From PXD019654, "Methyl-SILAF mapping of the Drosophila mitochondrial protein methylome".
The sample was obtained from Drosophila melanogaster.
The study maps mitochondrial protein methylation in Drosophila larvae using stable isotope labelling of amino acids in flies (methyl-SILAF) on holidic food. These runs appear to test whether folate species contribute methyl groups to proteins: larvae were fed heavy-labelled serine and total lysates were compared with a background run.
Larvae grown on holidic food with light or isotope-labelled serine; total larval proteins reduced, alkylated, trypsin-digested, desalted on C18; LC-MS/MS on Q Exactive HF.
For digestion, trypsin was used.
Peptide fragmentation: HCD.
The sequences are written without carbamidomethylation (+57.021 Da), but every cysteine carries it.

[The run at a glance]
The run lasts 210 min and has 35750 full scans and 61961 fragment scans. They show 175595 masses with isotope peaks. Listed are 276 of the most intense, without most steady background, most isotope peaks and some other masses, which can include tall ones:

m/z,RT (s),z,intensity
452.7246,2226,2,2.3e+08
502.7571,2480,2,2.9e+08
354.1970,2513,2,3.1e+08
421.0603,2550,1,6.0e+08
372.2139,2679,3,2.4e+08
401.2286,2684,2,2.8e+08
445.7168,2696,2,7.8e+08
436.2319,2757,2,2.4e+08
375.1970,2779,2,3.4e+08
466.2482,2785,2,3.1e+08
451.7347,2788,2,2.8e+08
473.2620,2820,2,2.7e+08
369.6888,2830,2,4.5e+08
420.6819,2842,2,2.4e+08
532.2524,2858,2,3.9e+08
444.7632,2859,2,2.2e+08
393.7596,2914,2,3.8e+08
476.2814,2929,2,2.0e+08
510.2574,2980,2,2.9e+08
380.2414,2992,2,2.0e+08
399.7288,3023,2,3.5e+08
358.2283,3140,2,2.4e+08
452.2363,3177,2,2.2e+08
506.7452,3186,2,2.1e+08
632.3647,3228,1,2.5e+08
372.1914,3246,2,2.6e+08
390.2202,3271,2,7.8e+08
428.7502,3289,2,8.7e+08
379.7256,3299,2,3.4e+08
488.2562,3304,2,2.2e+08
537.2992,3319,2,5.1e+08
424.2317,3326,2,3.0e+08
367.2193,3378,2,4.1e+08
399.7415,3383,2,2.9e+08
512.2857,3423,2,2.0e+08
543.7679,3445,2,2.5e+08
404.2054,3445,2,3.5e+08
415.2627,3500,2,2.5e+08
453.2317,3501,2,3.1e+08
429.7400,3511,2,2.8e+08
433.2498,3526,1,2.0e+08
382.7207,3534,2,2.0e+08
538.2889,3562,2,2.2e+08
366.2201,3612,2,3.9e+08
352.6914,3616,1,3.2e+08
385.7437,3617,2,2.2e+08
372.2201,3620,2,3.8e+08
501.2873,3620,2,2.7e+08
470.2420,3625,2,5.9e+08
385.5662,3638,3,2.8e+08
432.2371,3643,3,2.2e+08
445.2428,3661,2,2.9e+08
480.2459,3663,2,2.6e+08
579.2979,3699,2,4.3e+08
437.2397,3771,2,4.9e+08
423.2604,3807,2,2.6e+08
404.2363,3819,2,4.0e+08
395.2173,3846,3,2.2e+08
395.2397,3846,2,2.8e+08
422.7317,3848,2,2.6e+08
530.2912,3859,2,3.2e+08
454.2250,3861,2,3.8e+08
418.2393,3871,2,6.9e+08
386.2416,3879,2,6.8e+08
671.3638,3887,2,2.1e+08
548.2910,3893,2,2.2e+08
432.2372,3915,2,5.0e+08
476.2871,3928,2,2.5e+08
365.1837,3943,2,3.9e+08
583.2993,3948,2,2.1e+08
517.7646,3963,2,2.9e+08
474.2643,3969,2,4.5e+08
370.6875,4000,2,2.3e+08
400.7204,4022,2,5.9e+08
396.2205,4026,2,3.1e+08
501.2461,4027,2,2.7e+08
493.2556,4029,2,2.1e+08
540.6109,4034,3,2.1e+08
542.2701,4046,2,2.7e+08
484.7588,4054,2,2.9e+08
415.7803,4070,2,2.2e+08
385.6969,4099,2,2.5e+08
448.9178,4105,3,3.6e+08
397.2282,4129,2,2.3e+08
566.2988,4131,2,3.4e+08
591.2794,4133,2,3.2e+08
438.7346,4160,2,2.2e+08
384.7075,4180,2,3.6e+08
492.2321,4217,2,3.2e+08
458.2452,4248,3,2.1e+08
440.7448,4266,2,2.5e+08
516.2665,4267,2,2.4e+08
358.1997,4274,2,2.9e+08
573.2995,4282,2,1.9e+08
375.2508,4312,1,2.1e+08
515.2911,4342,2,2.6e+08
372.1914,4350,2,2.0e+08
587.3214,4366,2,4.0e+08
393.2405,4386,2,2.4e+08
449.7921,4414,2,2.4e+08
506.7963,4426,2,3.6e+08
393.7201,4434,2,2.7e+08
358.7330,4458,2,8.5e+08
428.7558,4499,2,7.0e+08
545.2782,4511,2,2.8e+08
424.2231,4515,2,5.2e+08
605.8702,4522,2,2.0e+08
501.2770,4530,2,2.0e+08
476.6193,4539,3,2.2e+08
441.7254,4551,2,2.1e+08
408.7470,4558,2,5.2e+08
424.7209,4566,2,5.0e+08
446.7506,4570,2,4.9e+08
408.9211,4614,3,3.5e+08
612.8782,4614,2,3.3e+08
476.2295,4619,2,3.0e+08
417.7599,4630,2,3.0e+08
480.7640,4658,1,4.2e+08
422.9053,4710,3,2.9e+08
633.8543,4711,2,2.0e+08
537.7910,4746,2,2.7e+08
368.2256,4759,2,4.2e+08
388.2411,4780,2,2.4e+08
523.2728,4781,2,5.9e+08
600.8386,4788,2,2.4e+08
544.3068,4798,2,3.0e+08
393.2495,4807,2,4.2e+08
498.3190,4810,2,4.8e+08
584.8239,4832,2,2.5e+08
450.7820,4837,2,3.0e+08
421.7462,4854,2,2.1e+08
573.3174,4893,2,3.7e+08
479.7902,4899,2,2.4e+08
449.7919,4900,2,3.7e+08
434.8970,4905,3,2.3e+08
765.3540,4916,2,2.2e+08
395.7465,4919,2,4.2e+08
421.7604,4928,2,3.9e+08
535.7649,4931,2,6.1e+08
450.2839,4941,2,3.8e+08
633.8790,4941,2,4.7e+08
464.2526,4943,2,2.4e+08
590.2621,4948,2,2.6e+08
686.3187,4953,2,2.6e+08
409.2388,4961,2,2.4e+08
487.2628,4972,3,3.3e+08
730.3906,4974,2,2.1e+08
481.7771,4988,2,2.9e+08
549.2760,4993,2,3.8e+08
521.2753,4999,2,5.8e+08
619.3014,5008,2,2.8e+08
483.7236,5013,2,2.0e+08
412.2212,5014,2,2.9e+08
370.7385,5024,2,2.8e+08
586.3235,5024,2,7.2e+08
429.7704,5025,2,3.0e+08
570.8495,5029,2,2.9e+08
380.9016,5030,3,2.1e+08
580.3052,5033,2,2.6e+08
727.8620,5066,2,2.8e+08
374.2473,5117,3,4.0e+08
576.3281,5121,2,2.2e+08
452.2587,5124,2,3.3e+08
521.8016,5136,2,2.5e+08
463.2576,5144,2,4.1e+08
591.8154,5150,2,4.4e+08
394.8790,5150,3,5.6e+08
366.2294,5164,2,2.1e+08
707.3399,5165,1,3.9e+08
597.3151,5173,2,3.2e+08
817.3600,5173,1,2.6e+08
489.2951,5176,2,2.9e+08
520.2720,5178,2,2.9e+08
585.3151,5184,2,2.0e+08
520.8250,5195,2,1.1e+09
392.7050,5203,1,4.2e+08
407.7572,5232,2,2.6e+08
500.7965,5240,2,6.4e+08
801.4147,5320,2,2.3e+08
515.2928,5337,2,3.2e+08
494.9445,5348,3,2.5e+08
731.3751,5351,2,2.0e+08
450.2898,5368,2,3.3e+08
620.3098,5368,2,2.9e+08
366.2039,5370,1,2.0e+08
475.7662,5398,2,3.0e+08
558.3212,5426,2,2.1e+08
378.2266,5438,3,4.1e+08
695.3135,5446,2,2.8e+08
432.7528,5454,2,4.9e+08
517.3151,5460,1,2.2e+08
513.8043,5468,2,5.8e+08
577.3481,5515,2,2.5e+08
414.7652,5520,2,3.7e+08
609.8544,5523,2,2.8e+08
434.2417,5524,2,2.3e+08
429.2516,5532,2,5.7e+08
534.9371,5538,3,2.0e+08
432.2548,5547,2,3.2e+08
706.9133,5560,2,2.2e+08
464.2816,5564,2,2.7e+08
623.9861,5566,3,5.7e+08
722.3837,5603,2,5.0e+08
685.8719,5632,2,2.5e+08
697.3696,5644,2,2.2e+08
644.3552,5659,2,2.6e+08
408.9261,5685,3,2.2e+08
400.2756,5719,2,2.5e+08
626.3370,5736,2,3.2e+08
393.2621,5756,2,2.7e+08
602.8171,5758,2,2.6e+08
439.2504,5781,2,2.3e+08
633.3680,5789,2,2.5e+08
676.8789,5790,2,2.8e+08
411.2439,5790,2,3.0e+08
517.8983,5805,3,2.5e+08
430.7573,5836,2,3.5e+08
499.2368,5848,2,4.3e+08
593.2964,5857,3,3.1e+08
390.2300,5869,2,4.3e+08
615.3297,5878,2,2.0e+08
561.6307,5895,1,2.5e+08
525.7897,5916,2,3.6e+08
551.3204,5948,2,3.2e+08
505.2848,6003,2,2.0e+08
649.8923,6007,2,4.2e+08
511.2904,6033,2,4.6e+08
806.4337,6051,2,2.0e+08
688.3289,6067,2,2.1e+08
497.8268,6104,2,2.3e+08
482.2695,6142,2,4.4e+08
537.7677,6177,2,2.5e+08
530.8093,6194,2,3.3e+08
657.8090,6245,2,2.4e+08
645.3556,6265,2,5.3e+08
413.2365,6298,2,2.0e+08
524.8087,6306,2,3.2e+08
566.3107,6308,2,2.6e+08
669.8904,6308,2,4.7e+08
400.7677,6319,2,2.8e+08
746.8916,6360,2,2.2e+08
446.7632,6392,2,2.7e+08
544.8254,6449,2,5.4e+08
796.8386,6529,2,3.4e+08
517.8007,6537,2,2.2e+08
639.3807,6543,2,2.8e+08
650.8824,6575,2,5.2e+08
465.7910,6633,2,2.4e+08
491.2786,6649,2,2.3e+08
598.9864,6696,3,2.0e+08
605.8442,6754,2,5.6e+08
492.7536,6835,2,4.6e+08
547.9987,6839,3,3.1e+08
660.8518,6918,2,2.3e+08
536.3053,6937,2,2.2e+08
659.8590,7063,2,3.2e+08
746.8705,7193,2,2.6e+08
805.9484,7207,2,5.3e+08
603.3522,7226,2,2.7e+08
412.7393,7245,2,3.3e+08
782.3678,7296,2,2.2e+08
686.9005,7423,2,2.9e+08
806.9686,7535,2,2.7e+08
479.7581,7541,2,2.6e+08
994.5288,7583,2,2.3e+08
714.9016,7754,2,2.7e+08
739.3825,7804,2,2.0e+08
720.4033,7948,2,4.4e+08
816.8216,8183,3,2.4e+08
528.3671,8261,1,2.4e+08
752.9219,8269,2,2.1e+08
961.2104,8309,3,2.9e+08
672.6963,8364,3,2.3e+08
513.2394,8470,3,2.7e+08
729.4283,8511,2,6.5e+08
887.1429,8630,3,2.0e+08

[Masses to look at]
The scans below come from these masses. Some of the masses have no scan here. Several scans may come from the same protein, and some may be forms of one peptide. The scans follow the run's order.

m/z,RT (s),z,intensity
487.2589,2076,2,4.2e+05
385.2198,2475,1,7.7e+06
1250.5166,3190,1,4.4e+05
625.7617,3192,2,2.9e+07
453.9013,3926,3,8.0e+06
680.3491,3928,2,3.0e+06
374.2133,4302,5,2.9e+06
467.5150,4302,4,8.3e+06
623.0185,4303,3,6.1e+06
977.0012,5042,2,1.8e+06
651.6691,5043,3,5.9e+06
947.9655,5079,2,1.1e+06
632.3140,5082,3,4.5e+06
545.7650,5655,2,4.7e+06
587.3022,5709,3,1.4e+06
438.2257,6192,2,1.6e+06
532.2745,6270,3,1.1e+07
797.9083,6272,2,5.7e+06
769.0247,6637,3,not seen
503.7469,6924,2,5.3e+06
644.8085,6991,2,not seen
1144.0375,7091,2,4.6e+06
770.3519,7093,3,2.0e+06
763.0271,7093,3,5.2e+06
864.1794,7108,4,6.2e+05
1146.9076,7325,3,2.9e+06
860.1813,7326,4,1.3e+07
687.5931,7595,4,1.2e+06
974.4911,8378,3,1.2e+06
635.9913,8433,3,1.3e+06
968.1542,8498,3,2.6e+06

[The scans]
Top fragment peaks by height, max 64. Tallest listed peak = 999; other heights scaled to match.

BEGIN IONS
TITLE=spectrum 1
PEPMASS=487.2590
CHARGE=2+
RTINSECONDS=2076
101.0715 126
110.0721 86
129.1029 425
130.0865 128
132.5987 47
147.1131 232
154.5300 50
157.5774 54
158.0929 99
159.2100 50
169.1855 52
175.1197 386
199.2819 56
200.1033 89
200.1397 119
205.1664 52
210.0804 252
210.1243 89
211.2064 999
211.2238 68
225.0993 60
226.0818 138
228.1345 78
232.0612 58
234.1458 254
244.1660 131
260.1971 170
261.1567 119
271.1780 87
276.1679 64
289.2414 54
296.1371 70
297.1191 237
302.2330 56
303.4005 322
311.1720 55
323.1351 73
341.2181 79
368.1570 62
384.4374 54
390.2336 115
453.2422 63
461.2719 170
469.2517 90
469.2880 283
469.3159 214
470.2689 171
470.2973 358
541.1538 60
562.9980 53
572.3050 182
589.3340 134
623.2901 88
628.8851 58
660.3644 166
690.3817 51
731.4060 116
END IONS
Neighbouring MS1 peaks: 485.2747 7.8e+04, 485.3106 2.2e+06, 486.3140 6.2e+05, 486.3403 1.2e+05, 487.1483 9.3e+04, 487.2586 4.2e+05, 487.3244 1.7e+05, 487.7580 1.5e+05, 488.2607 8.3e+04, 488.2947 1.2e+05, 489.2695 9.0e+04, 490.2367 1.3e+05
Likeliest peptide: QNAAQAGVSK (0.99)
Protein: Pyruvate dehydrogenase E1 component subunit alpha (Pdha1, Q7KVX1)
Annotated peaks: {"101.07": "a1", "129.10": "y1-H2O", "130.09": "y1-NH3", "147.11": "y1", "225.10": "b2-H2O", "226.08": "b2-NH3", "228.13": "internal AGV", "234.15": "y2", "296.14": "b3-H2O", "297.12": "b3-NH3", "368.16": "b4-NH3", "390.23": "y4", "461.27": "y5", "572.31": "y6-NH3", "589.33": "y6", "623.29": "b7-H2O", "660.36": "y7", "731.41": "y8"}

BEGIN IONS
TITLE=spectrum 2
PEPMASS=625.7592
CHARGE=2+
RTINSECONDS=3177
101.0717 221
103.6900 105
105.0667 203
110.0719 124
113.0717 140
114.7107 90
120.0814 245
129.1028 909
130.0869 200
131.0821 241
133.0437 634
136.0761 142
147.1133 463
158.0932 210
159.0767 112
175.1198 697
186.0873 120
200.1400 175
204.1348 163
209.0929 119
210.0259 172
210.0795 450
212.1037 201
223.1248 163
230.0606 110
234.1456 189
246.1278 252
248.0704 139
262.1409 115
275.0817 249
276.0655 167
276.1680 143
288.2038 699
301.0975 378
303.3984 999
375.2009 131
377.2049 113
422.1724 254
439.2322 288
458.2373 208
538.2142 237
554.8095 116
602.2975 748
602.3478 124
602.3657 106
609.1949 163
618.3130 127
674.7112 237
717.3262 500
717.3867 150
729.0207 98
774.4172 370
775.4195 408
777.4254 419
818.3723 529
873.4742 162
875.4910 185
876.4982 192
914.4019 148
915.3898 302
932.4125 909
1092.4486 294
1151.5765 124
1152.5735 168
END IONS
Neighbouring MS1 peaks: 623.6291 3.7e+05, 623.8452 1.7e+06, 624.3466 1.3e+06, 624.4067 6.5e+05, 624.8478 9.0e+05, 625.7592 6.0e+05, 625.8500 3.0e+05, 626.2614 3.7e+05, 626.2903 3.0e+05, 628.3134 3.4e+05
Likeliest peptide: ASCNTDYYTR (0.99)
Protein: Pyruvate dehydrogenase E1 component subunit alpha (Pdha1, Q7KVX1)
Annotated peaks: {"131.08": "a2", "133.04": "Imm-C(cam)", "136.08": "Imm-Y", "158.09": "y1-NH3", "159.08": "b2", "175.12": "y1", "276.17": "y2", "301.10": "b3-H2O", "439.23": "y3", "538.21": "y8-NH3++", "602.30": "y4", "717.33": "y5", "818.37": "y6", "914.40": "y7-H2O", "915.39": "y7-NH3", "932.41": "y7", "1092.45": "y8"}

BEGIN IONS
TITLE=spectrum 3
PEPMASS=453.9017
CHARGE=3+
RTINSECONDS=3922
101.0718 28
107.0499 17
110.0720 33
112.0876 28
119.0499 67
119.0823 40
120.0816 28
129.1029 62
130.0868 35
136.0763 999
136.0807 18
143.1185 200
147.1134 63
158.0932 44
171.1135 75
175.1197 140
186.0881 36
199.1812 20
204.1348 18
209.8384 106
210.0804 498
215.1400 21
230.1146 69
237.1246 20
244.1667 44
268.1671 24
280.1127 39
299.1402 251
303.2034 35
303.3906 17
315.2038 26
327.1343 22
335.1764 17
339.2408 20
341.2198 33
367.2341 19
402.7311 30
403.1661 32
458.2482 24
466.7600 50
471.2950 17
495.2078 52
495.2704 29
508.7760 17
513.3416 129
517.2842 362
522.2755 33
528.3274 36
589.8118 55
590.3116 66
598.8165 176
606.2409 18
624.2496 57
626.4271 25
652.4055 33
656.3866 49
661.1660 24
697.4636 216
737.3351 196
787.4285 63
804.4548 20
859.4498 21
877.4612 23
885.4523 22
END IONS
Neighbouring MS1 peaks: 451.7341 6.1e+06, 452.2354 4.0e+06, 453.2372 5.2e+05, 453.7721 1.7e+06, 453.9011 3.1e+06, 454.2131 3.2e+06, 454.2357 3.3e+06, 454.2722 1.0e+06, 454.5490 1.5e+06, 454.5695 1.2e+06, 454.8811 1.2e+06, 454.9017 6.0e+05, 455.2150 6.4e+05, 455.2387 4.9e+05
Likeliest peptide: YYTQMQTIRR (0.99)
Protein: Pyruvate dehydrogenase E1 component subunit alpha (Pdha1, Q7KVX1)
Annotated peaks: {"101.07": "Imm-Q", "112.09": "Imm-R-NH3", "136.08": "Imm-Y", "158.09": "y1-NH3", "175.12": "y1", "215.14": "internal TI", "230.11": "internal TQ", "299.14": "a2", "327.13": "b2", "402.73": "y6++", "458.25": "y7-NH3++", "466.76": "y7++", "508.78": "y8-NH3++", "517.28": "y8++", "528.33": "y4-NH3", "589.81": "y9-H2O++", "590.31": "y9-H2O++ M+1", "598.82": "y9++", "656.39": "y5-NH3", "787.43": "y6-NH3", "804.45": "y6"}

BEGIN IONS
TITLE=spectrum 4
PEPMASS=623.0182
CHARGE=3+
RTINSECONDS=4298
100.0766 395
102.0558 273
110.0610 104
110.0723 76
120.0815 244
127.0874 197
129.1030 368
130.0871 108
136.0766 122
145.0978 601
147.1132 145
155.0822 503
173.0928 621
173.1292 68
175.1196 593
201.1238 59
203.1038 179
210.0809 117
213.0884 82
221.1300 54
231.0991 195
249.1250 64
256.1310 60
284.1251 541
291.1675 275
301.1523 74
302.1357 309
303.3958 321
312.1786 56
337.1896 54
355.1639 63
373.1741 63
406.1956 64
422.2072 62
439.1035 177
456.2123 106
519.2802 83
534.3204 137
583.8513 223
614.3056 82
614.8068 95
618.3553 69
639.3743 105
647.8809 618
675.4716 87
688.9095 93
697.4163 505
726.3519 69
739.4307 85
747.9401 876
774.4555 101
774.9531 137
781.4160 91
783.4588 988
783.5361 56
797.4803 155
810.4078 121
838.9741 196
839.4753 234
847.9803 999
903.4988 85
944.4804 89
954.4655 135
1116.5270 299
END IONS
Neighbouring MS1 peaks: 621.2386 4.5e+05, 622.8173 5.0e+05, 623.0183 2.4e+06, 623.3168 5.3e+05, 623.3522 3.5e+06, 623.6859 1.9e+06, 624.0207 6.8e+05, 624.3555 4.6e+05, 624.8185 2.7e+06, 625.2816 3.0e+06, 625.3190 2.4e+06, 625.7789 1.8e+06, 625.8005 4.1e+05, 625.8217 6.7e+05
Likeliest peptide: ATEATVQVNRPFKLHR (0.99)
Protein: Pyruvate dehydrogenase E1 component subunit alpha (Pdha1, Q7KVX1)
Annotated peaks: {"102.06": "Imm-E", "110.07": "Imm-H", "120.08": "Imm-F", "145.10": "a2", "155.08": "b2-H2O", "173.09": "b2", "173.13": "internal TV-CO", "175.12": "y1", "201.12": "internal TV", "203.10": "internal TE-CO", "213.09": "internal TE-H2O", "231.10": "internal TE", "284.13": "b3-H2O", "302.14": "b3", "312.18": "y2", "355.16": "b4-H2O", "373.17": "b4", "456.21": "b5-H2O", "534.32": "y8++", "583.85": "y9++", "639.37": "y10-NH3++", "647.88": "y10++", "697.42": "y11++", "739.43": "y12-NH3++", "747.94": "y12++", "774.46": "y13-H2O++", "774.95": "y13-H2O++ M+1", "783.46": "y13++", "797.48": "y6", "838.97": "y14-H2O++", "839.48": "y14-H2O++ M+1", "847.98": "y14++"}

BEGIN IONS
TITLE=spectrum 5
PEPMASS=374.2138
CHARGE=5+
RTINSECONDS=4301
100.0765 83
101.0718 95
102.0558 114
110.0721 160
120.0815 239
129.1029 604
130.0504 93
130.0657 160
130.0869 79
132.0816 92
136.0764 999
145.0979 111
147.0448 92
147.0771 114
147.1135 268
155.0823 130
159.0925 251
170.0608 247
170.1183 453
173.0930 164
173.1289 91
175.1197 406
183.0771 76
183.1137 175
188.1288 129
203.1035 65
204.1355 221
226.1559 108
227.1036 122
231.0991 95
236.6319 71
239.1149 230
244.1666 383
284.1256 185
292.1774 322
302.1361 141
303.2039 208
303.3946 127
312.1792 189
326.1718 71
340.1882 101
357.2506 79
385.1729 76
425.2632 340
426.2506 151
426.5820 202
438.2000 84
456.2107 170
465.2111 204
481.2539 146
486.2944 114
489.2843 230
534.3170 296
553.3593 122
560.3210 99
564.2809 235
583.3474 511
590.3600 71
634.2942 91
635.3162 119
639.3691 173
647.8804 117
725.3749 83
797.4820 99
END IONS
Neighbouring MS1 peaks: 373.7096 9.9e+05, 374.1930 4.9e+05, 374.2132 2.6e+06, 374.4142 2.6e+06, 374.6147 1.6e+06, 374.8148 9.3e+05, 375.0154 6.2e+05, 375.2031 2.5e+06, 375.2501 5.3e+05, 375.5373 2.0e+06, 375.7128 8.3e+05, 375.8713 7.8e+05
The same neutral mass as scan 4, in a different charge state and at about the same time. Shared peaks include scan 4's b2, b3, y1, y2, y6, y8++ and y10++.
Likeliest peptide: ATEATVQVNRPFKLHR (0.99)
Protein: Pyruvate dehydrogenase E1 component subunit alpha (Pdha1, Q7KVX1)
Annotated peaks: {"101.07": "Imm-Q", "102.06": "Imm-E", "110.07": "Imm-H", "120.08": "Imm-F", "145.10": "a2", "155.08": "b2-H2O", "173.09": "b2", "175.12": "y1", "284.13": "b3-H2O", "302.14": "b3", "312.18": "y2", "425.26": "y3", "456.21": "b5-H2O", "534.32": "y8++", "553.36": "y4", "639.37": "y10-NH3++", "647.88": "y10++", "797.48": "y6"}

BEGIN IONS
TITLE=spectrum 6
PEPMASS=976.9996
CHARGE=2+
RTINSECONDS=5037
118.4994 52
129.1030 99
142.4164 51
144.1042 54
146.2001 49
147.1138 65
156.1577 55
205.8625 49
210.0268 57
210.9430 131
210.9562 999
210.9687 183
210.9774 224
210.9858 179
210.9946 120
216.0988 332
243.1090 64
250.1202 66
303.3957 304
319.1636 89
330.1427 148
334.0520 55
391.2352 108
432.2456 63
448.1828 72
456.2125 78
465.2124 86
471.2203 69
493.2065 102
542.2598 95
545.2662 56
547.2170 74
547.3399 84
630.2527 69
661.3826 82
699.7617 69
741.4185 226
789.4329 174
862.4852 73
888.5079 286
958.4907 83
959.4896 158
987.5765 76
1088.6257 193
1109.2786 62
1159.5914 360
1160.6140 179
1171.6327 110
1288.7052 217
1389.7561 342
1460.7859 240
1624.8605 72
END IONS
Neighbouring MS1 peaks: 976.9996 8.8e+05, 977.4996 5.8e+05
Likeliest peptide: TNNYATEATVQVNRPFK (0.99)
Protein: Pyruvate dehydrogenase E1 component subunit alpha (Pdha1, Q7KVX1)
Annotated peaks: {"129.10": "y1-H2O", "147.11": "y1", "216.10": "b2", "330.14": "b3", "391.24": "y3", "465.21": "a4", "493.21": "b4", "547.22": "b5-NH3", "547.34": "y4", "661.38": "y5", "888.51": "y7", "987.58": "y8", "1088.63": "y9", "1288.71": "y11", "1389.76": "y12", "1460.79": "y13"}

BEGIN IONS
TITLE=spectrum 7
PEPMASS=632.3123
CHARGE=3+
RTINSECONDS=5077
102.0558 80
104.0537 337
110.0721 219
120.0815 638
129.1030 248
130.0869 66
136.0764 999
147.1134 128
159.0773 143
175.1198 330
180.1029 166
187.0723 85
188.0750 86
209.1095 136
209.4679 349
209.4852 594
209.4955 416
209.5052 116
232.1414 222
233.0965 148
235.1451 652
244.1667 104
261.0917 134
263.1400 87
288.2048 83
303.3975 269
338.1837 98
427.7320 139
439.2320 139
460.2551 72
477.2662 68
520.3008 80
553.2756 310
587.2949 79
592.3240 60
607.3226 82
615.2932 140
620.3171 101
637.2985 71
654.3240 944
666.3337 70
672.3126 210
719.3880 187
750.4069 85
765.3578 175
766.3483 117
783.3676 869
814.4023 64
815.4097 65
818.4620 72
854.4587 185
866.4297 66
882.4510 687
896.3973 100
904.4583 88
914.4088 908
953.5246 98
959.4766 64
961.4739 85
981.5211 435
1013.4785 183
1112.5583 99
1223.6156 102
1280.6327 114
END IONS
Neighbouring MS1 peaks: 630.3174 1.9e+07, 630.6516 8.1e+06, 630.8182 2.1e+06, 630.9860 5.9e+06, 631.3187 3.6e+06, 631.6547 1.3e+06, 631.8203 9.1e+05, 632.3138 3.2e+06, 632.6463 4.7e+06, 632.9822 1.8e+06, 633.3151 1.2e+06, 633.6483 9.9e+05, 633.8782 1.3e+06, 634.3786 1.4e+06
Likeliest peptide: YVNTHGPLVMETNTYR (0.99)
Protein: Pyruvate dehydrogenase E1 component subunit alpha (Pdha1, Q7KVX1)
Annotated peaks: {"102.06": "Imm-E", "104.05": "Imm-M", "110.07": "Imm-H", "136.08": "Imm-Y", "175.12": "y1", "233.10": "internal ME-CO", "235.15": "a2", "261.09": "internal ME", "263.14": "b2", "338.18": "y2", "439.23": "y3", "553.28": "y4", "587.29": "a5", "615.29": "b5", "637.30": "y5-NH3", "654.32": "y5", "672.31": "b6", "765.36": "y6-H2O", "783.37": "y6", "854.46": "a8", "866.43": "y15++", "882.45": "b8", "896.40": "y7-H2O", "914.41": "y7", "953.52": "a9", "981.52": "b9", "1013.48": "y8", "1112.56": "b10", "1223.62": "y10", "1280.63": "y11"}

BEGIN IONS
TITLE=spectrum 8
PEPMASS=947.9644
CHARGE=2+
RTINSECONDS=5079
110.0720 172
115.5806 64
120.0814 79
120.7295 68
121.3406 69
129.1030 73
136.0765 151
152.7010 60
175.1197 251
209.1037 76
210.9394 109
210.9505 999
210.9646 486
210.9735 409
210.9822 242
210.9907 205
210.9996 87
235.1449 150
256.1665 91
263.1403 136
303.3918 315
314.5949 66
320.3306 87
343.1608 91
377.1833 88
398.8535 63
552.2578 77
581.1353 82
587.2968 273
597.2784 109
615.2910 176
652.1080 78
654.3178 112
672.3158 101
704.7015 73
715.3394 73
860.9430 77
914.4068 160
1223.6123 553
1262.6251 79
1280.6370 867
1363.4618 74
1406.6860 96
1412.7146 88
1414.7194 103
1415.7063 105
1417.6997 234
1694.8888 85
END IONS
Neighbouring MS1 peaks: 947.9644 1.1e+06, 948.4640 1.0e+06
The same neutral mass as scan 7, in a different charge state and at about the same time. Shared peaks include scan 7's b2, b5, b6, y1, y5, y7, y10 and y11.
Likeliest peptide: YVNTHGPLVMETNTYR (0.99)
Protein: Pyruvate dehydrogenase E1 component subunit alpha (Pdha1, Q7KVX1)
Annotated peaks: {"110.07": "Imm-H", "136.08": "Imm-Y", "175.12": "y1", "235.14": "a2", "263.14": "b2", "377.18": "b3", "587.30": "a5", "597.28": "b5-H2O", "615.29": "b5", "654.32": "y5", "672.32": "b6", "914.41": "y7", "1223.61": "y10", "1262.63": "y11-H2O", "1280.64": "y11", "1417.70": "y12"}

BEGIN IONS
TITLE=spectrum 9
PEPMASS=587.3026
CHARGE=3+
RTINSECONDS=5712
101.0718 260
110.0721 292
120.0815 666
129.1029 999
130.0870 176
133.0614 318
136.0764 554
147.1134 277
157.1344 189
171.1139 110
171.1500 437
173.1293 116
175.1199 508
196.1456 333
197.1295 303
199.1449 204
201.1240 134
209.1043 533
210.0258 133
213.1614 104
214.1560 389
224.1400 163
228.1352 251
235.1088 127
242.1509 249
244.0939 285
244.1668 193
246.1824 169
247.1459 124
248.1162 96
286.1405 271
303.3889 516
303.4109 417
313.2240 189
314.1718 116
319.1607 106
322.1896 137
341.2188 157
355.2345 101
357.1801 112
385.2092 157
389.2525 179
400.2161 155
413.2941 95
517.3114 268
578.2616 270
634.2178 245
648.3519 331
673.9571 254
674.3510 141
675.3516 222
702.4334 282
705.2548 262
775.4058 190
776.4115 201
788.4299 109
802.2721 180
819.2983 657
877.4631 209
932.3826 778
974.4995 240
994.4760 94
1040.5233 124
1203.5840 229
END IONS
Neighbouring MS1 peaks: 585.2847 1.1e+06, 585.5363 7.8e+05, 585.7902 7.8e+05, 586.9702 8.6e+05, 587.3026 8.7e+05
Likeliest peptide: DQALKYYTQMQTIR via the M+1 peak (0.99)
Protein: Pyruvate dehydrogenase E1 component subunit alpha (Pdha1, Q7KVX1)
Annotated peaks: {"101.07": "Imm-Q", "136.08": "Imm-Y", "175.12": "y1", "244.09": "b2", "389.25": "y3", "517.31": "y4", "648.35": "y5", "776.41": "y6", "877.46": "y7", "1040.52": "y8", "1203.58": "y9"}

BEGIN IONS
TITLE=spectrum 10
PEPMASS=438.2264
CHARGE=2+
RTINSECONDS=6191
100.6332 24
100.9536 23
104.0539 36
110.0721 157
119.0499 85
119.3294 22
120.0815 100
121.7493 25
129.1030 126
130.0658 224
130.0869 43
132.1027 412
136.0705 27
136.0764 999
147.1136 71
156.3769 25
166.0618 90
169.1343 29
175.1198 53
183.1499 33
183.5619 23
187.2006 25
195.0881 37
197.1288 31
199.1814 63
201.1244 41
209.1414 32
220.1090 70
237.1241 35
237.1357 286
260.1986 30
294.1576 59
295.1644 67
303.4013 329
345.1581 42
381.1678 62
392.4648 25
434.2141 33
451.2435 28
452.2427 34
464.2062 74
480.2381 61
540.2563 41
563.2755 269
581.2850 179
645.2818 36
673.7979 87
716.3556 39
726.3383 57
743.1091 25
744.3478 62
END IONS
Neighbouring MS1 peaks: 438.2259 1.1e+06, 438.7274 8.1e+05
Likeliest peptide: VHGWTYL (0.95)
Protein: Pyruvate dehydrogenase E1 component subunit alpha (Pdha1, Q7KVX1)
Annotated peaks: {"110.07": "Imm-H", "132.10": "y1", "136.08": "Imm-Y", "195.09": "internal HG", "209.14": "a2", "237.14": "b2", "294.16": "b3", "295.16": "y2", "345.16": "internal GWT", "381.17": "internal HGW", "452.24": "a4", "480.24": "b4", "563.28": "b5-H2O", "581.29": "b5", "716.36": "a6", "726.34": "b6-H2O", "744.35": "b6"}

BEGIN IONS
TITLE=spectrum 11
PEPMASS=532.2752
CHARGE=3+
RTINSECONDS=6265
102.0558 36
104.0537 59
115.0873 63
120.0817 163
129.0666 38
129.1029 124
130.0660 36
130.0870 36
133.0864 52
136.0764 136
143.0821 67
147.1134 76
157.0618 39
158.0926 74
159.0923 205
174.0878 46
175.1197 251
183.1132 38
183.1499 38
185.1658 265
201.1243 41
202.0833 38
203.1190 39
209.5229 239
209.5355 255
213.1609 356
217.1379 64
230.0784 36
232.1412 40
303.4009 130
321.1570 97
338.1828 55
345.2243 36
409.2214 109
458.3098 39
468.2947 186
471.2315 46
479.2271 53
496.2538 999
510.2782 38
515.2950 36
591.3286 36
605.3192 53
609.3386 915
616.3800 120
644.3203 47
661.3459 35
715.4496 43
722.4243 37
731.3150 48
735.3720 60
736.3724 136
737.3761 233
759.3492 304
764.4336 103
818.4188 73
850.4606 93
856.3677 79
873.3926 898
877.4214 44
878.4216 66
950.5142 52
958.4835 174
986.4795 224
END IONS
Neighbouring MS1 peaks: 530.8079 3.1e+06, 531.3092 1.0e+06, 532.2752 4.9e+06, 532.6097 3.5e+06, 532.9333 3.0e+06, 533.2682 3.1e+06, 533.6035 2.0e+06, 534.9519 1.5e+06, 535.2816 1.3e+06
Likeliest peptide: AAMRDVDNIISAYR (0.99)
Protein: Pyruvate dehydrogenase E1 component subunit alpha (Pdha1, Q7KVX1)
Annotated peaks: {"104.05": "Imm-M", "115.09": "a2", "136.08": "Imm-Y", "143.08": "b2", "158.09": "y1-NH3", "175.12": "y1", "183.11": "internal IS-H2O", "201.12": "internal IS", "202.08": "internal DN-CO", "230.08": "internal DN", "321.16": "y2-NH3", "338.18": "y2", "409.22": "y3", "479.23": "y4-NH3", "496.25": "y4", "591.33": "y5-H2O", "609.34": "y5", "644.32": "b6", "661.35": "y11++", "722.42": "y6", "759.35": "b7", "856.37": "b8-NH3", "873.39": "b8", "958.48": "a9", "986.48": "b9"}

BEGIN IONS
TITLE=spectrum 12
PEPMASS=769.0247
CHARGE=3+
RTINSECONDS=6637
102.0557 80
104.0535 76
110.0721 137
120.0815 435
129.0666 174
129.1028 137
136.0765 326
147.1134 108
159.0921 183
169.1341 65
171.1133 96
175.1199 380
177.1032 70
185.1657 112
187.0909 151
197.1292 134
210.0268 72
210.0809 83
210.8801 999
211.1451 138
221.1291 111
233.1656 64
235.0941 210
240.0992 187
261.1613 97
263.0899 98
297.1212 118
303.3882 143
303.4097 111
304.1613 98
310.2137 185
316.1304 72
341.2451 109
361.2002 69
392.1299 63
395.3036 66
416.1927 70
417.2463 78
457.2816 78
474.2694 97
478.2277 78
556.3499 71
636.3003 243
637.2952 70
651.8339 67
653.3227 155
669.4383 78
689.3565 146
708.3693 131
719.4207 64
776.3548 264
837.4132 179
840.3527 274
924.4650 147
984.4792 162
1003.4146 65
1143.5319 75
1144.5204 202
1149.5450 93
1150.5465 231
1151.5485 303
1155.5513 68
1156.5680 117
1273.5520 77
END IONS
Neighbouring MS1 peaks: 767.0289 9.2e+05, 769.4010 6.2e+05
Likeliest peptide: LPVIFVCENNNYGM(ox)GTSSER via the M+2 peak (0.85)
Protein: Pyruvate dehydrogenase E1 component subunit alpha (Pdha1, Q7KVX1)
Annotated peaks: {"102.06": "Imm-E", "104.05": "Imm-M", "120.08": "Imm-F", "136.08": "Imm-Y", "175.12": "y1", "211.15": "b2", "304.16": "y2", "310.21": "b3", "457.28": "internal PVIF", "478.23": "y4", "556.35": "internal PVIFV", "636.30": "y6", "669.44": "b6", "776.35": "y8-CH4SO", "840.35": "y8", "1003.41": "y9"}

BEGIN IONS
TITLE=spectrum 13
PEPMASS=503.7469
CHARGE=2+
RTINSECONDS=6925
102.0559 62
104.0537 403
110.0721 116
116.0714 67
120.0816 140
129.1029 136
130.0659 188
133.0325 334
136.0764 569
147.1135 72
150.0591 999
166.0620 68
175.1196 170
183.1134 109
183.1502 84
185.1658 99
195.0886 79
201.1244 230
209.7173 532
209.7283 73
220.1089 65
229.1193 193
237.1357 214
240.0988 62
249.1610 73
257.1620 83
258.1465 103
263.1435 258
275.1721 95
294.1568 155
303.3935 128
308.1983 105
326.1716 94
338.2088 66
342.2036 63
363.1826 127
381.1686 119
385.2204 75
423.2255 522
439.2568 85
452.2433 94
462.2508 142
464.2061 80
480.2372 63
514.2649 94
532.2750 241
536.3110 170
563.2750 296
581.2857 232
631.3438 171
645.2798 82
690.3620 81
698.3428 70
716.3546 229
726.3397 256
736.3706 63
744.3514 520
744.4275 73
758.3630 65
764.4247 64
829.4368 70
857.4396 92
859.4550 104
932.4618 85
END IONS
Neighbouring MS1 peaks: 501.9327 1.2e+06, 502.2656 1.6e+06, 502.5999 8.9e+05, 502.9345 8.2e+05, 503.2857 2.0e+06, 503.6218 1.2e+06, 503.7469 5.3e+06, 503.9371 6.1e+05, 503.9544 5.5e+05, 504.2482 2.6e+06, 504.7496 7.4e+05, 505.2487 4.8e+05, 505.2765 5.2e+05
Against scan 10, the neutral mass is about 131.04 Da heavier. Recurring here: that scan's b2, b3, b4, b5 and b6. Shifted by that mass: scan 10's y1 to 263.14 (y2 here).
Likeliest peptide: VHGWTYLM (0.99)
Protein: Pyruvate dehydrogenase E1 component subunit alpha (Pdha1, Q7KVX1)
Annotated peaks: {"104.05": "Imm-M", "110.07": "Imm-H", "136.08": "Imm-Y", "150.06": "y1", "237.14": "b2", "263.14": "y2", "294.16": "b3", "381.17": "internal HGW", "452.24": "a4", "480.24": "b4", "563.28": "b5-H2O", "581.29": "b5", "716.35": "a6", "726.34": "b6-H2O", "744.35": "b6", "829.44": "a7", "857.44": "b7"}

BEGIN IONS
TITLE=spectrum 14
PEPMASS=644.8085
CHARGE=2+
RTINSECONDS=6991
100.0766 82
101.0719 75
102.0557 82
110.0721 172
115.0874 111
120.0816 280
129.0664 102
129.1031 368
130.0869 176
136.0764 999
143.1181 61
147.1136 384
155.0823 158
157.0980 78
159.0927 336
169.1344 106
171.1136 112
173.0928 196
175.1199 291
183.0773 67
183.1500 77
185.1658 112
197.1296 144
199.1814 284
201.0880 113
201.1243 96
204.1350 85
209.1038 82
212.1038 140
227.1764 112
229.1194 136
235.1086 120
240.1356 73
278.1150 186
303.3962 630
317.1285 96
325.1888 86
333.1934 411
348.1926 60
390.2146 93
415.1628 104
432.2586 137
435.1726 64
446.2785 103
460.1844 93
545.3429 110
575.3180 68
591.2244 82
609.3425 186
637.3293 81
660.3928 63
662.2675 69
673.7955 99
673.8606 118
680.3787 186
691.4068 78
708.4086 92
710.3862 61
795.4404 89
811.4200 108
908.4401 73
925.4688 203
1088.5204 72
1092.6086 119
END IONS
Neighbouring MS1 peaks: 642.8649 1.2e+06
Likeliest peptide: EAYNMAYLWK (0.99)
Protein: Pyruvate dehydrogenase E1 component subunit alpha (Pdha1, Q7KVX1)
Annotated peaks: {"102.06": "a1", "129.10": "y1-H2O", "130.09": "y1-NH3", "136.08": "Imm-Y", "147.11": "y1", "159.09": "Imm-W", "173.09": "a2", "183.08": "b2-H2O", "201.09": "b2", "235.11": "internal AY", "278.12": "internal YN", "317.13": "internal NMA", "333.19": "y2", "348.19": "internal AYL", "446.28": "y3", "460.18": "b4-H2O", "591.22": "b5-H2O", "609.34": "y4", "662.27": "b6-H2O", "680.38": "y5", "811.42": "y6", "908.44": "y7-NH3", "925.47": "y7", "1088.52": "y8"}

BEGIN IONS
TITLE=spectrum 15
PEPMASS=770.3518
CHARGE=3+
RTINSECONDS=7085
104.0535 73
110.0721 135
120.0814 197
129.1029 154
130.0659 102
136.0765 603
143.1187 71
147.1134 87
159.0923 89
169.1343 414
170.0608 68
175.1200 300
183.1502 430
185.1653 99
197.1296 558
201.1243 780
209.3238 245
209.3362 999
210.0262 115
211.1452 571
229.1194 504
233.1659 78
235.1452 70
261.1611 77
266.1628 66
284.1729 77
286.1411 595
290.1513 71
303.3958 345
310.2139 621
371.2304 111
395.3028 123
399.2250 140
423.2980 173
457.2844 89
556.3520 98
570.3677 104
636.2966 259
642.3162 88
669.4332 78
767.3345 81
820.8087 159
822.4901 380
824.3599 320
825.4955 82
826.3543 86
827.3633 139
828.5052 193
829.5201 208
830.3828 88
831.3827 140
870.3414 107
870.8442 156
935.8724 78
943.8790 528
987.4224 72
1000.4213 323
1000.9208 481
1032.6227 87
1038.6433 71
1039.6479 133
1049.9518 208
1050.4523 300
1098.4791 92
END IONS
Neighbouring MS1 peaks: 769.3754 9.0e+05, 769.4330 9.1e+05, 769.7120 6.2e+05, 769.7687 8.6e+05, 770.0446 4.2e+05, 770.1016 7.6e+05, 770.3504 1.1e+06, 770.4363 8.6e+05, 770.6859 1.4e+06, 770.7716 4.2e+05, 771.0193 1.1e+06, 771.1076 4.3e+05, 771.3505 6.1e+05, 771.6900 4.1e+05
Likeliest peptide: LPVIFVCENNNYGMGTSSER, carrying a sodium ion in place of a proton (+21.982 Da) at an undetermined site (0.90)
Protein: Pyruvate dehydrogenase E1 component subunit alpha (Pdha1, Q7KVX1)
Annotated peaks: {"104.05": "Imm-M", "120.08": "Imm-F", "136.08": "Imm-Y", "175.12": "y1", "183.15": "a2", "211.15": "b2", "310.21": "b3", "395.30": "a4", "423.30": "b4", "457.28": "internal PVIF", "556.35": "internal PVIFV", "570.37": "b5", "636.30": "y6", "669.43": "b6", "767.33": "y7", "820.81": "y14++", "824.36": "y8", "870.34": "y15++", "870.84": "y15++ M+1", "943.88": "y16++", "987.42": "y9", "1000.42": "y17++", "1000.92": "y17++ M+1", "1049.95": "y18++", "1050.45": "y18++ M+1", "1098.48": "y19++"}

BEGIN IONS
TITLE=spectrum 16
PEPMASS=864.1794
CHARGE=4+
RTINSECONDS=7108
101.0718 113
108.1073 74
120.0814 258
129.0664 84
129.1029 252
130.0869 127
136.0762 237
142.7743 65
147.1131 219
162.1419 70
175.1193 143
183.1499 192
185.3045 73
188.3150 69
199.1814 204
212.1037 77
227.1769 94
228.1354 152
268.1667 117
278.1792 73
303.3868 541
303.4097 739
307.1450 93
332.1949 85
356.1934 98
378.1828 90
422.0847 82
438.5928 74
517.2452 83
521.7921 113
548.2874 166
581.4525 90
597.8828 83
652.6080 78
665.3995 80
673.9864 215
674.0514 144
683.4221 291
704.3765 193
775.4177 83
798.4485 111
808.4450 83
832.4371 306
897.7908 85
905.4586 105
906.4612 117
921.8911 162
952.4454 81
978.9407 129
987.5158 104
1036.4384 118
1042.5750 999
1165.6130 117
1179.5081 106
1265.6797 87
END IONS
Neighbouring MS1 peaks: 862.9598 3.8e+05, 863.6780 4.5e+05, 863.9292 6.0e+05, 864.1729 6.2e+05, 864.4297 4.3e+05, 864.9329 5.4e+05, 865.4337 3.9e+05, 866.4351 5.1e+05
Likeliest peptide: GKGGSMHM(ox)YAPNFYGGNGIVGAQVPLGAGVGLACK via the M+2 peak (0.45); else GKGGSM(ox)HMYAPNFYGGNGIVGAQVPLGAGVGLACK via the M+2 peak (0.40)
The site of the modification is ambiguous.
Protein: Pyruvate dehydrogenase E1 component subunit alpha (Pdha1, Q7KVX1)
Annotated peaks (first sequence): {"101.07": "Imm-Q", "120.08": "Imm-F", "129.10": "y1-H2O", "130.09": "y1-NH3", "136.08": "Imm-Y", "147.11": "y1", "228.14": "internal VGA", "268.17": "internal PLG", "307.15": "y2", "356.19": "internal VGAQ", "378.18": "y3", "521.79": "y11++", "548.29": "y5", "704.38": "y7", "775.42": "y8", "832.44": "y9", "921.89": "b18++", "1036.44": "b10", "1042.58": "y11"}

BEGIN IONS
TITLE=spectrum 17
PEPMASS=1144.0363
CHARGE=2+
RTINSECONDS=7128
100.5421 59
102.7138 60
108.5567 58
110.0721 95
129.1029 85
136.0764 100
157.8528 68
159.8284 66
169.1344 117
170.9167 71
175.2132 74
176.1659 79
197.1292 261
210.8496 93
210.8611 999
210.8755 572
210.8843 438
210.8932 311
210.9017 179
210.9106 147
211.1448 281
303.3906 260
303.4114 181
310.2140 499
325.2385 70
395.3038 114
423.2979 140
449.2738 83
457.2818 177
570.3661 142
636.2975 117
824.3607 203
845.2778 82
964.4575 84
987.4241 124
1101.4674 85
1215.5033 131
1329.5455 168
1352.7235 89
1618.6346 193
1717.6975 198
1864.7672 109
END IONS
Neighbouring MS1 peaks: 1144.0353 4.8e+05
Relative to scan 15, this peptide measures about 21.98 Da lighter. The peaks in common include scan 15's b2, b3, b4, b5, y6, y8 and y9.
Likeliest peptide: LPVIFVCENNNYGMGTSSER (0.99)
Protein: Pyruvate dehydrogenase E1 component subunit alpha (Pdha1, Q7KVX1)
Annotated peaks: {"136.08": "Imm-Y", "211.14": "b2", "310.21": "b3", "395.30": "a4", "423.30": "b4", "457.28": "internal PVIF", "570.37": "b5", "636.30": "y6", "824.36": "y8", "987.42": "y9", "1101.47": "y10", "1215.50": "y11", "1329.55": "y12", "1618.63": "y14", "1717.70": "y15", "1864.77": "y16"}

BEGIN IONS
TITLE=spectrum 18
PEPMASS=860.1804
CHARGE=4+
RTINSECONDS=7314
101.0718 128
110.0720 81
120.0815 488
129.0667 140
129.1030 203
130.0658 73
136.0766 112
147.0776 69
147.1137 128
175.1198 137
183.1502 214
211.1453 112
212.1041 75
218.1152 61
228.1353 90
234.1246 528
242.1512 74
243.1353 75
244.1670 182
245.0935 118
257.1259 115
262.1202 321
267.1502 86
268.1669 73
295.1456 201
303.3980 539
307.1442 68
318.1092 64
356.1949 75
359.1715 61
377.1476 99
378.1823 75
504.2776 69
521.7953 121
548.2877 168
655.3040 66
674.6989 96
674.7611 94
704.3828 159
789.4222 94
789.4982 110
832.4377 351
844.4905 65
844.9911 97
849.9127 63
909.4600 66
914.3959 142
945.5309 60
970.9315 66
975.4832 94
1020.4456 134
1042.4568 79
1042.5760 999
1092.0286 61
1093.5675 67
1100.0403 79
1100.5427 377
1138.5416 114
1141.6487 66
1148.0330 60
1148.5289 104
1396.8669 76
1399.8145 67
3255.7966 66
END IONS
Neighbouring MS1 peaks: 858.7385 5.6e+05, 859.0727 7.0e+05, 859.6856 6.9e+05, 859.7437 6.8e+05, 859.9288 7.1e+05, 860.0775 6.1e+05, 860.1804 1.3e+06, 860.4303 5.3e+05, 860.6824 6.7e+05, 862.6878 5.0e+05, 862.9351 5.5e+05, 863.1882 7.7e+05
Likeliest peptide: GKGGSMHMYAPNFYGGN(deam)GIVGAQVPLGAGVGLACK via the M+1 peak (0.70); else GKGGSMHMYAPN(deam)FYGGNGIVGAQVPLGAGVGLACK via the M+1 peak (0.20)
Protein: Pyruvate dehydrogenase E1 component subunit alpha (Pdha1, Q7KVX1)
Annotated peaks (first sequence): {"101.07": "Imm-Q", "110.07": "Imm-H", "120.08": "Imm-F", "129.10": "y1-H2O", "136.08": "Imm-Y", "147.11": "y1", "228.14": "internal VGA", "242.15": "internal LGA", "257.13": "internal GAQ", "268.17": "internal PLG", "307.14": "y2", "356.19": "internal VGAQ", "359.17": "internal PNF", "378.18": "y3", "521.80": "y11++", "548.29": "y5", "655.30": "b7", "704.38": "y7", "832.44": "y9", "914.40": "b18++", "945.53": "y10", "970.93": "b19++", "1020.45": "b10", "1042.58": "y11", "1141.65": "y12", "1148.53": "b23++"}

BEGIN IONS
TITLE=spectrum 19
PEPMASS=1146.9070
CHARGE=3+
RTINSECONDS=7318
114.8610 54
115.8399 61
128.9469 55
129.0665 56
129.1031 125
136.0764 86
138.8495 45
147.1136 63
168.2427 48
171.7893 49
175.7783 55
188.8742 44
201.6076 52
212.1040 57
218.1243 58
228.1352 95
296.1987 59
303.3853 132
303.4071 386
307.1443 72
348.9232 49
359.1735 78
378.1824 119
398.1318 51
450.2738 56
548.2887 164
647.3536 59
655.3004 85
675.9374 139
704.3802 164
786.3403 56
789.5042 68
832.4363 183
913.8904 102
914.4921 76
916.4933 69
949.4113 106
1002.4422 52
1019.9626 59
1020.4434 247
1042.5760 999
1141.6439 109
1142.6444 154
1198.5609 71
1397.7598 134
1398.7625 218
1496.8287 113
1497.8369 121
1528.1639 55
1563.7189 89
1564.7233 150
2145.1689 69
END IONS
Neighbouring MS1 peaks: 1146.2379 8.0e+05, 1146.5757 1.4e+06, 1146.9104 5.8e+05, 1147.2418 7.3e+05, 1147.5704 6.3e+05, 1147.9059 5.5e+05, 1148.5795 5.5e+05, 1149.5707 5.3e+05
Likeliest peptide: GKGGSMHMYAPNFYGGNGIVGAQVPLGAGVGLACK via the M+3 peak (0.90)
Protein: Pyruvate dehydrogenase E1 component subunit alpha (Pdha1, Q7KVX1)
Annotated peaks: {"129.07": "internal GA", "129.10": "y1-H2O", "136.08": "Imm-Y", "147.11": "y1", "212.10": "internal PN", "228.14": "internal QV", "307.14": "y2", "359.17": "internal PNF", "378.18": "y3", "548.29": "y5", "647.35": "y6", "655.30": "b7", "704.38": "y7", "786.34": "b8", "832.44": "y9", "913.89": "b18++", "949.41": "b9", "1019.96": "b20++", "1020.44": "b10", "1042.58": "y11", "1141.64": "y12", "1142.64": "y12 M+1", "1397.76": "y15", "1398.76": "y15 M+1", "1496.83": "y16", "1497.84": "y16 M+1"}

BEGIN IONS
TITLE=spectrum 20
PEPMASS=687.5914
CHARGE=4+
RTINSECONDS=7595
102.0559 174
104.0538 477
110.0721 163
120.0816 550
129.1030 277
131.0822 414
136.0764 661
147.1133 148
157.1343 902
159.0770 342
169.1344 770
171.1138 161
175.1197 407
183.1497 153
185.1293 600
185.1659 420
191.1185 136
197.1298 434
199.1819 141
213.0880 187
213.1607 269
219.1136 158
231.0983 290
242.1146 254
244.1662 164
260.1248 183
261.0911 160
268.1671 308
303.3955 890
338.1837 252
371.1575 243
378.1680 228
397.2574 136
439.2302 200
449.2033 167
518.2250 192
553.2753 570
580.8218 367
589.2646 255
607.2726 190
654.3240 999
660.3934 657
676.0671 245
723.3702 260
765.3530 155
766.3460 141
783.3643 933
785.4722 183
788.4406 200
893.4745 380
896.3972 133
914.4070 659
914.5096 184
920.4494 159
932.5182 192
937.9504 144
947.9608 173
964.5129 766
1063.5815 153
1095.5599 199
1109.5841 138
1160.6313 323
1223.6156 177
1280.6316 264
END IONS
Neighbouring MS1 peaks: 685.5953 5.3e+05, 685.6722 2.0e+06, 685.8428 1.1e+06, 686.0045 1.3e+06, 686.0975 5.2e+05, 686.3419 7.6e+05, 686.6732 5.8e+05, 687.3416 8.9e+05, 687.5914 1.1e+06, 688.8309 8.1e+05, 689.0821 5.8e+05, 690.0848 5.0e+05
Likeliest peptide: SATEFAINYVNTH(ox)GPLVMETNTYR via the M+3 peak (0.85)
Protein: Pyruvate dehydrogenase E1 component subunit alpha (Pdha1, Q7KVX1)
Annotated peaks: {"102.06": "Imm-E", "104.05": "Imm-M", "110.07": "Imm-H", "120.08": "Imm-F", "131.08": "a2", "136.08": "Imm-Y", "157.13": "internal AI-CO", "159.08": "b2", "175.12": "y1", "185.13": "internal AI", "185.17": "internal LV-CO", "191.12": "internal FA-CO", "213.09": "internal TE-H2O", "213.16": "internal LV", "219.11": "internal FA", "231.10": "internal TE", "242.11": "b3-H2O", "260.12": "b3", "261.09": "internal ME", "268.17": "internal GPL", "338.18": "y2", "371.16": "b4-H2O", "378.17": "internal TEF", "439.23": "y3", "449.20": "internal ATEF", "518.23": "b5-H2O", "553.28": "y4", "589.26": "b6-H2O", "607.27": "b6", "654.32": "y5", "765.35": "y6-H2O", "766.35": "y6-NH3", "783.36": "y6", "896.40": "y7-H2O", "914.41": "y7", "1223.62": "y10", "1280.63": "y11"}

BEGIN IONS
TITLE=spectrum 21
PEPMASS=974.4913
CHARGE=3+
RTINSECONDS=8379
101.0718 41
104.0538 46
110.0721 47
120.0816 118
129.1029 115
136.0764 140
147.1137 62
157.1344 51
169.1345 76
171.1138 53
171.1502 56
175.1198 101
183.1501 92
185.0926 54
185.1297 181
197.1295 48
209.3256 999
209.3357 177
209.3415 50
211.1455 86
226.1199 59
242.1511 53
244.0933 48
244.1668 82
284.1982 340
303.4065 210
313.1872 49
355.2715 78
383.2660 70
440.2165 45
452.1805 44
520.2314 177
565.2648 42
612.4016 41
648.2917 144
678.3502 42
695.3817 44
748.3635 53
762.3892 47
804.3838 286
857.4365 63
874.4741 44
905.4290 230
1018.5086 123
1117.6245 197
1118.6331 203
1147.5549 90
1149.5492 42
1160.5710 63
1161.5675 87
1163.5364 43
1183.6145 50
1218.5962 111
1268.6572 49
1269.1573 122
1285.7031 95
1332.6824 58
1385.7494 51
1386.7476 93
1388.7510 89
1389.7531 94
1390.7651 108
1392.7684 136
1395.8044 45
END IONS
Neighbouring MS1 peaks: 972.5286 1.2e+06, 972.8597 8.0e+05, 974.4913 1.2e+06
Likeliest peptide: VHGWTYLM(ox)GVSPSGVLAELTGVQGGCAR via the M+3 peak (0.90)
Protein: Pyruvate dehydrogenase E1 component subunit alpha (Pdha1, Q7KVX1)
Annotated peaks: {"101.07": "Imm-Q", "104.05": "Imm-M", "110.07": "Imm-H", "136.08": "Imm-Y", "175.12": "y1", "284.20": "internal VLA", "520.23": "y5", "648.29": "y6", "804.38": "y8", "857.44": "b7", "905.43": "y9", "1018.51": "y10", "1147.55": "y11", "1160.57": "b10", "1161.57": "b10 M+1", "1218.60": "y12"}

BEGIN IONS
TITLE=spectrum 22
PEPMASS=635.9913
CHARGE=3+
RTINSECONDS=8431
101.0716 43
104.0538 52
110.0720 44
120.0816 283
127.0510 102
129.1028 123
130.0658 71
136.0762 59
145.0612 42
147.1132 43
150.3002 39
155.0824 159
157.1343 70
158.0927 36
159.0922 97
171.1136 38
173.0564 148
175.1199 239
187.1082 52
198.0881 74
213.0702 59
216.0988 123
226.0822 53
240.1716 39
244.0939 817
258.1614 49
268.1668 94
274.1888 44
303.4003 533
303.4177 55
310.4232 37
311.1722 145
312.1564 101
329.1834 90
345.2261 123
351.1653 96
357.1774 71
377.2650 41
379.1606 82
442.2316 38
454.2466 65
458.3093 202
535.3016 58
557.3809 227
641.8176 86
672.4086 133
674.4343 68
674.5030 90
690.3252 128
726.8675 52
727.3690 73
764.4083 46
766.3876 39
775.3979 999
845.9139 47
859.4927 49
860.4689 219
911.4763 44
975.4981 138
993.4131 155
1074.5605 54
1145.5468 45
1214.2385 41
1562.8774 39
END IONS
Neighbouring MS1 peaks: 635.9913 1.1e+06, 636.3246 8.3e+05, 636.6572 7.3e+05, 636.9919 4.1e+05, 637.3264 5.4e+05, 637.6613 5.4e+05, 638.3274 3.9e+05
Likeliest peptide: no peptide assigned

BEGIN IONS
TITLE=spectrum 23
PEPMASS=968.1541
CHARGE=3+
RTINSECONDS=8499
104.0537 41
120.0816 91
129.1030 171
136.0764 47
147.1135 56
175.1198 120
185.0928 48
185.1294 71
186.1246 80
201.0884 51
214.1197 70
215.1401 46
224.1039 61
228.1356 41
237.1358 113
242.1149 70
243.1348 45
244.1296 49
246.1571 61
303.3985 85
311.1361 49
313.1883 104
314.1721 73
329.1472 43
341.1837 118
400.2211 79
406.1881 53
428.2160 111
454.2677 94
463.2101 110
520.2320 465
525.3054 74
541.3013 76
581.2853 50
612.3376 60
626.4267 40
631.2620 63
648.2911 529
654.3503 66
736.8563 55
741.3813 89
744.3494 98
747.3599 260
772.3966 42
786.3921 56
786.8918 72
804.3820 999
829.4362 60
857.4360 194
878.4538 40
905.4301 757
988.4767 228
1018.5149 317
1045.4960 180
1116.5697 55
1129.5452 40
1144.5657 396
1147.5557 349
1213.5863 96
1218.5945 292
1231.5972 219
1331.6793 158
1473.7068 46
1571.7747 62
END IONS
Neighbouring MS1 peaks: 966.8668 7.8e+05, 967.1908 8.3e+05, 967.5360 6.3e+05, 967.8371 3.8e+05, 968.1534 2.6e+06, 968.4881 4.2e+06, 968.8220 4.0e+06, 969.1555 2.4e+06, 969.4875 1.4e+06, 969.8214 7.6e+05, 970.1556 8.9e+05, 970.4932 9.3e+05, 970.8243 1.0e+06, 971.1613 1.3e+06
Compared with scan 13, the neutral mass is about 1895.96 Da heavier. Shared peaks include scan 13's b2, b5, b6 and b7.
Likeliest peptide: VHGWTYLMGVSPSGVLAELTGVQGGCAR (0.99)
Protein: Pyruvate dehydrogenase E1 component subunit alpha (Pdha1, Q7KVX1)
Annotated peaks: {"104.05": "Imm-M", "136.08": "Imm-Y", "175.12": "y1", "185.09": "internal SP", "185.13": "internal LA", "201.09": "internal AE", "215.14": "internal LT", "224.10": "internal PSG-H2O", "228.14": "internal VQ", "237.14": "b2", "242.11": "internal PSG", "243.13": "internal EL", "244.13": "internal GVS", "246.16": "y2", "314.17": "internal LAE", "329.15": "internal SPSG", "341.18": "internal GVSP", "406.19": "y3", "454.27": "internal PSGVL", "463.21": "y4", "520.23": "y5", "525.31": "internal PSGVLA", "581.29": "b5", "631.26": "y6-NH3", "648.29": "y6", "736.86": "b14++", "744.35": "b6", "747.36": "y7", "786.39": "b15++", "786.89": "b15++ M+1", "804.38": "y8", "829.44": "a7", "857.44": "b7", "878.45": "b17++", "905.43": "y9", "988.48": "b8", "1018.51": "y10", "1045.50": "b9", "1116.57": "a10", "1129.55": "y11-H2O", "1144.57": "b10", "1147.56": "y11", "1213.59": "b11-H2O", "1218.59": "y12", "1231.60": "b11", "1331.68": "y13", "1571.77": "b15"}

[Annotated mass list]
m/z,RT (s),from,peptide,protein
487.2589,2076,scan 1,QNAAQAGVSK,Pdha1
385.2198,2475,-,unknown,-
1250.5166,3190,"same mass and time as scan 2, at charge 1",ASCNTDYYTR,Pdha1
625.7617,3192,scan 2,ASCNTDYYTR,Pdha1
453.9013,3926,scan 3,YYTQMQTIRR,Pdha1
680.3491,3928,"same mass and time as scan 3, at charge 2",YYTQMQTIRR,Pdha1
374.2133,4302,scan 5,ATEATVQVNRPFKLHR,Pdha1
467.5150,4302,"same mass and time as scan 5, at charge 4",ATEATVQVNRPFKLHR,Pdha1
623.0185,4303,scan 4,ATEATVQVNRPFKLHR,Pdha1
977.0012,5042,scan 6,TNNYATEATVQVNRPFK,Pdha1
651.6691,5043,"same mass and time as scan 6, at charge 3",TNNYATEATVQVNRPFK,Pdha1
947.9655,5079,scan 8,YVNTHGPLVMETNTYR,Pdha1
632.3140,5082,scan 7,YVNTHGPLVMETNTYR,Pdha1
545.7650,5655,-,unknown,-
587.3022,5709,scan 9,DQALKYYTQMQTIR via the M+1 peak,Pdha1
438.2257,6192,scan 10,VHGWTYL,Pdha1
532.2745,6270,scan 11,AAMRDVDNIISAYR,Pdha1
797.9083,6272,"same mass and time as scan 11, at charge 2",AAMRDVDNIISAYR,Pdha1
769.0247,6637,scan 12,LPVIFVCENNNYGM(ox)GTSSER via the M+2 peak,Pdha1
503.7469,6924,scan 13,VHGWTYLM,Pdha1
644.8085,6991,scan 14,EAYNMAYLWK,Pdha1
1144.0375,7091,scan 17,LPVIFVCENNNYGMGTSSER,Pdha1
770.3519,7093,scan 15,LPVIFVCENNNYGMGTSSER with a sodium ion in place of a proton (+21.982 Da); the site is not settled,Pdha1
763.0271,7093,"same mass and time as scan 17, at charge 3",LPVIFVCENNNYGMGTSSER,Pdha1
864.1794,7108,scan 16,GKGGSMHM(ox)YAPNFYGGNGIVGAQVPLGAGVGLACK via the M+2 peak (site uncertain),Pdha1
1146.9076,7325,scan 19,GKGGSMHMYAPNFYGGNGIVGAQVPLGAGVGLACK via the M+3 peak,Pdha1
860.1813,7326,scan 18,GKGGSMHMYAPNFYGGN(deam)GIVGAQVPLGAGVGLACK via the M+1 peak (uncertain),Pdha1
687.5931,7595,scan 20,SATEFAINYVNTH(ox)GPLVMETNTYR via the M+3 peak,Pdha1
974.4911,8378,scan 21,VHGWTYLM(ox)GVSPSGVLAELTGVQGGCAR via the M+3 peak,Pdha1
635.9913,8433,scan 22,unknown,-
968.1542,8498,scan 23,VHGWTYLMGVSPSGVLAELTGVQGGCAR,Pdha1

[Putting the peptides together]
- Scans 1, 2, 3, 4, 5, 6, 7, 8, 9, 10, 11, 12, 13, 14, 15, 16, 17, 18, 19, 20, 21 and 23: 15 peptides of Pyruvate dehydrogenase E1 component subunit alpha (Pdha1, Q7KVX1). These scans cover residues 64-93, 107-121, 154-230, 254-293 and 312-335 of its 443 residues.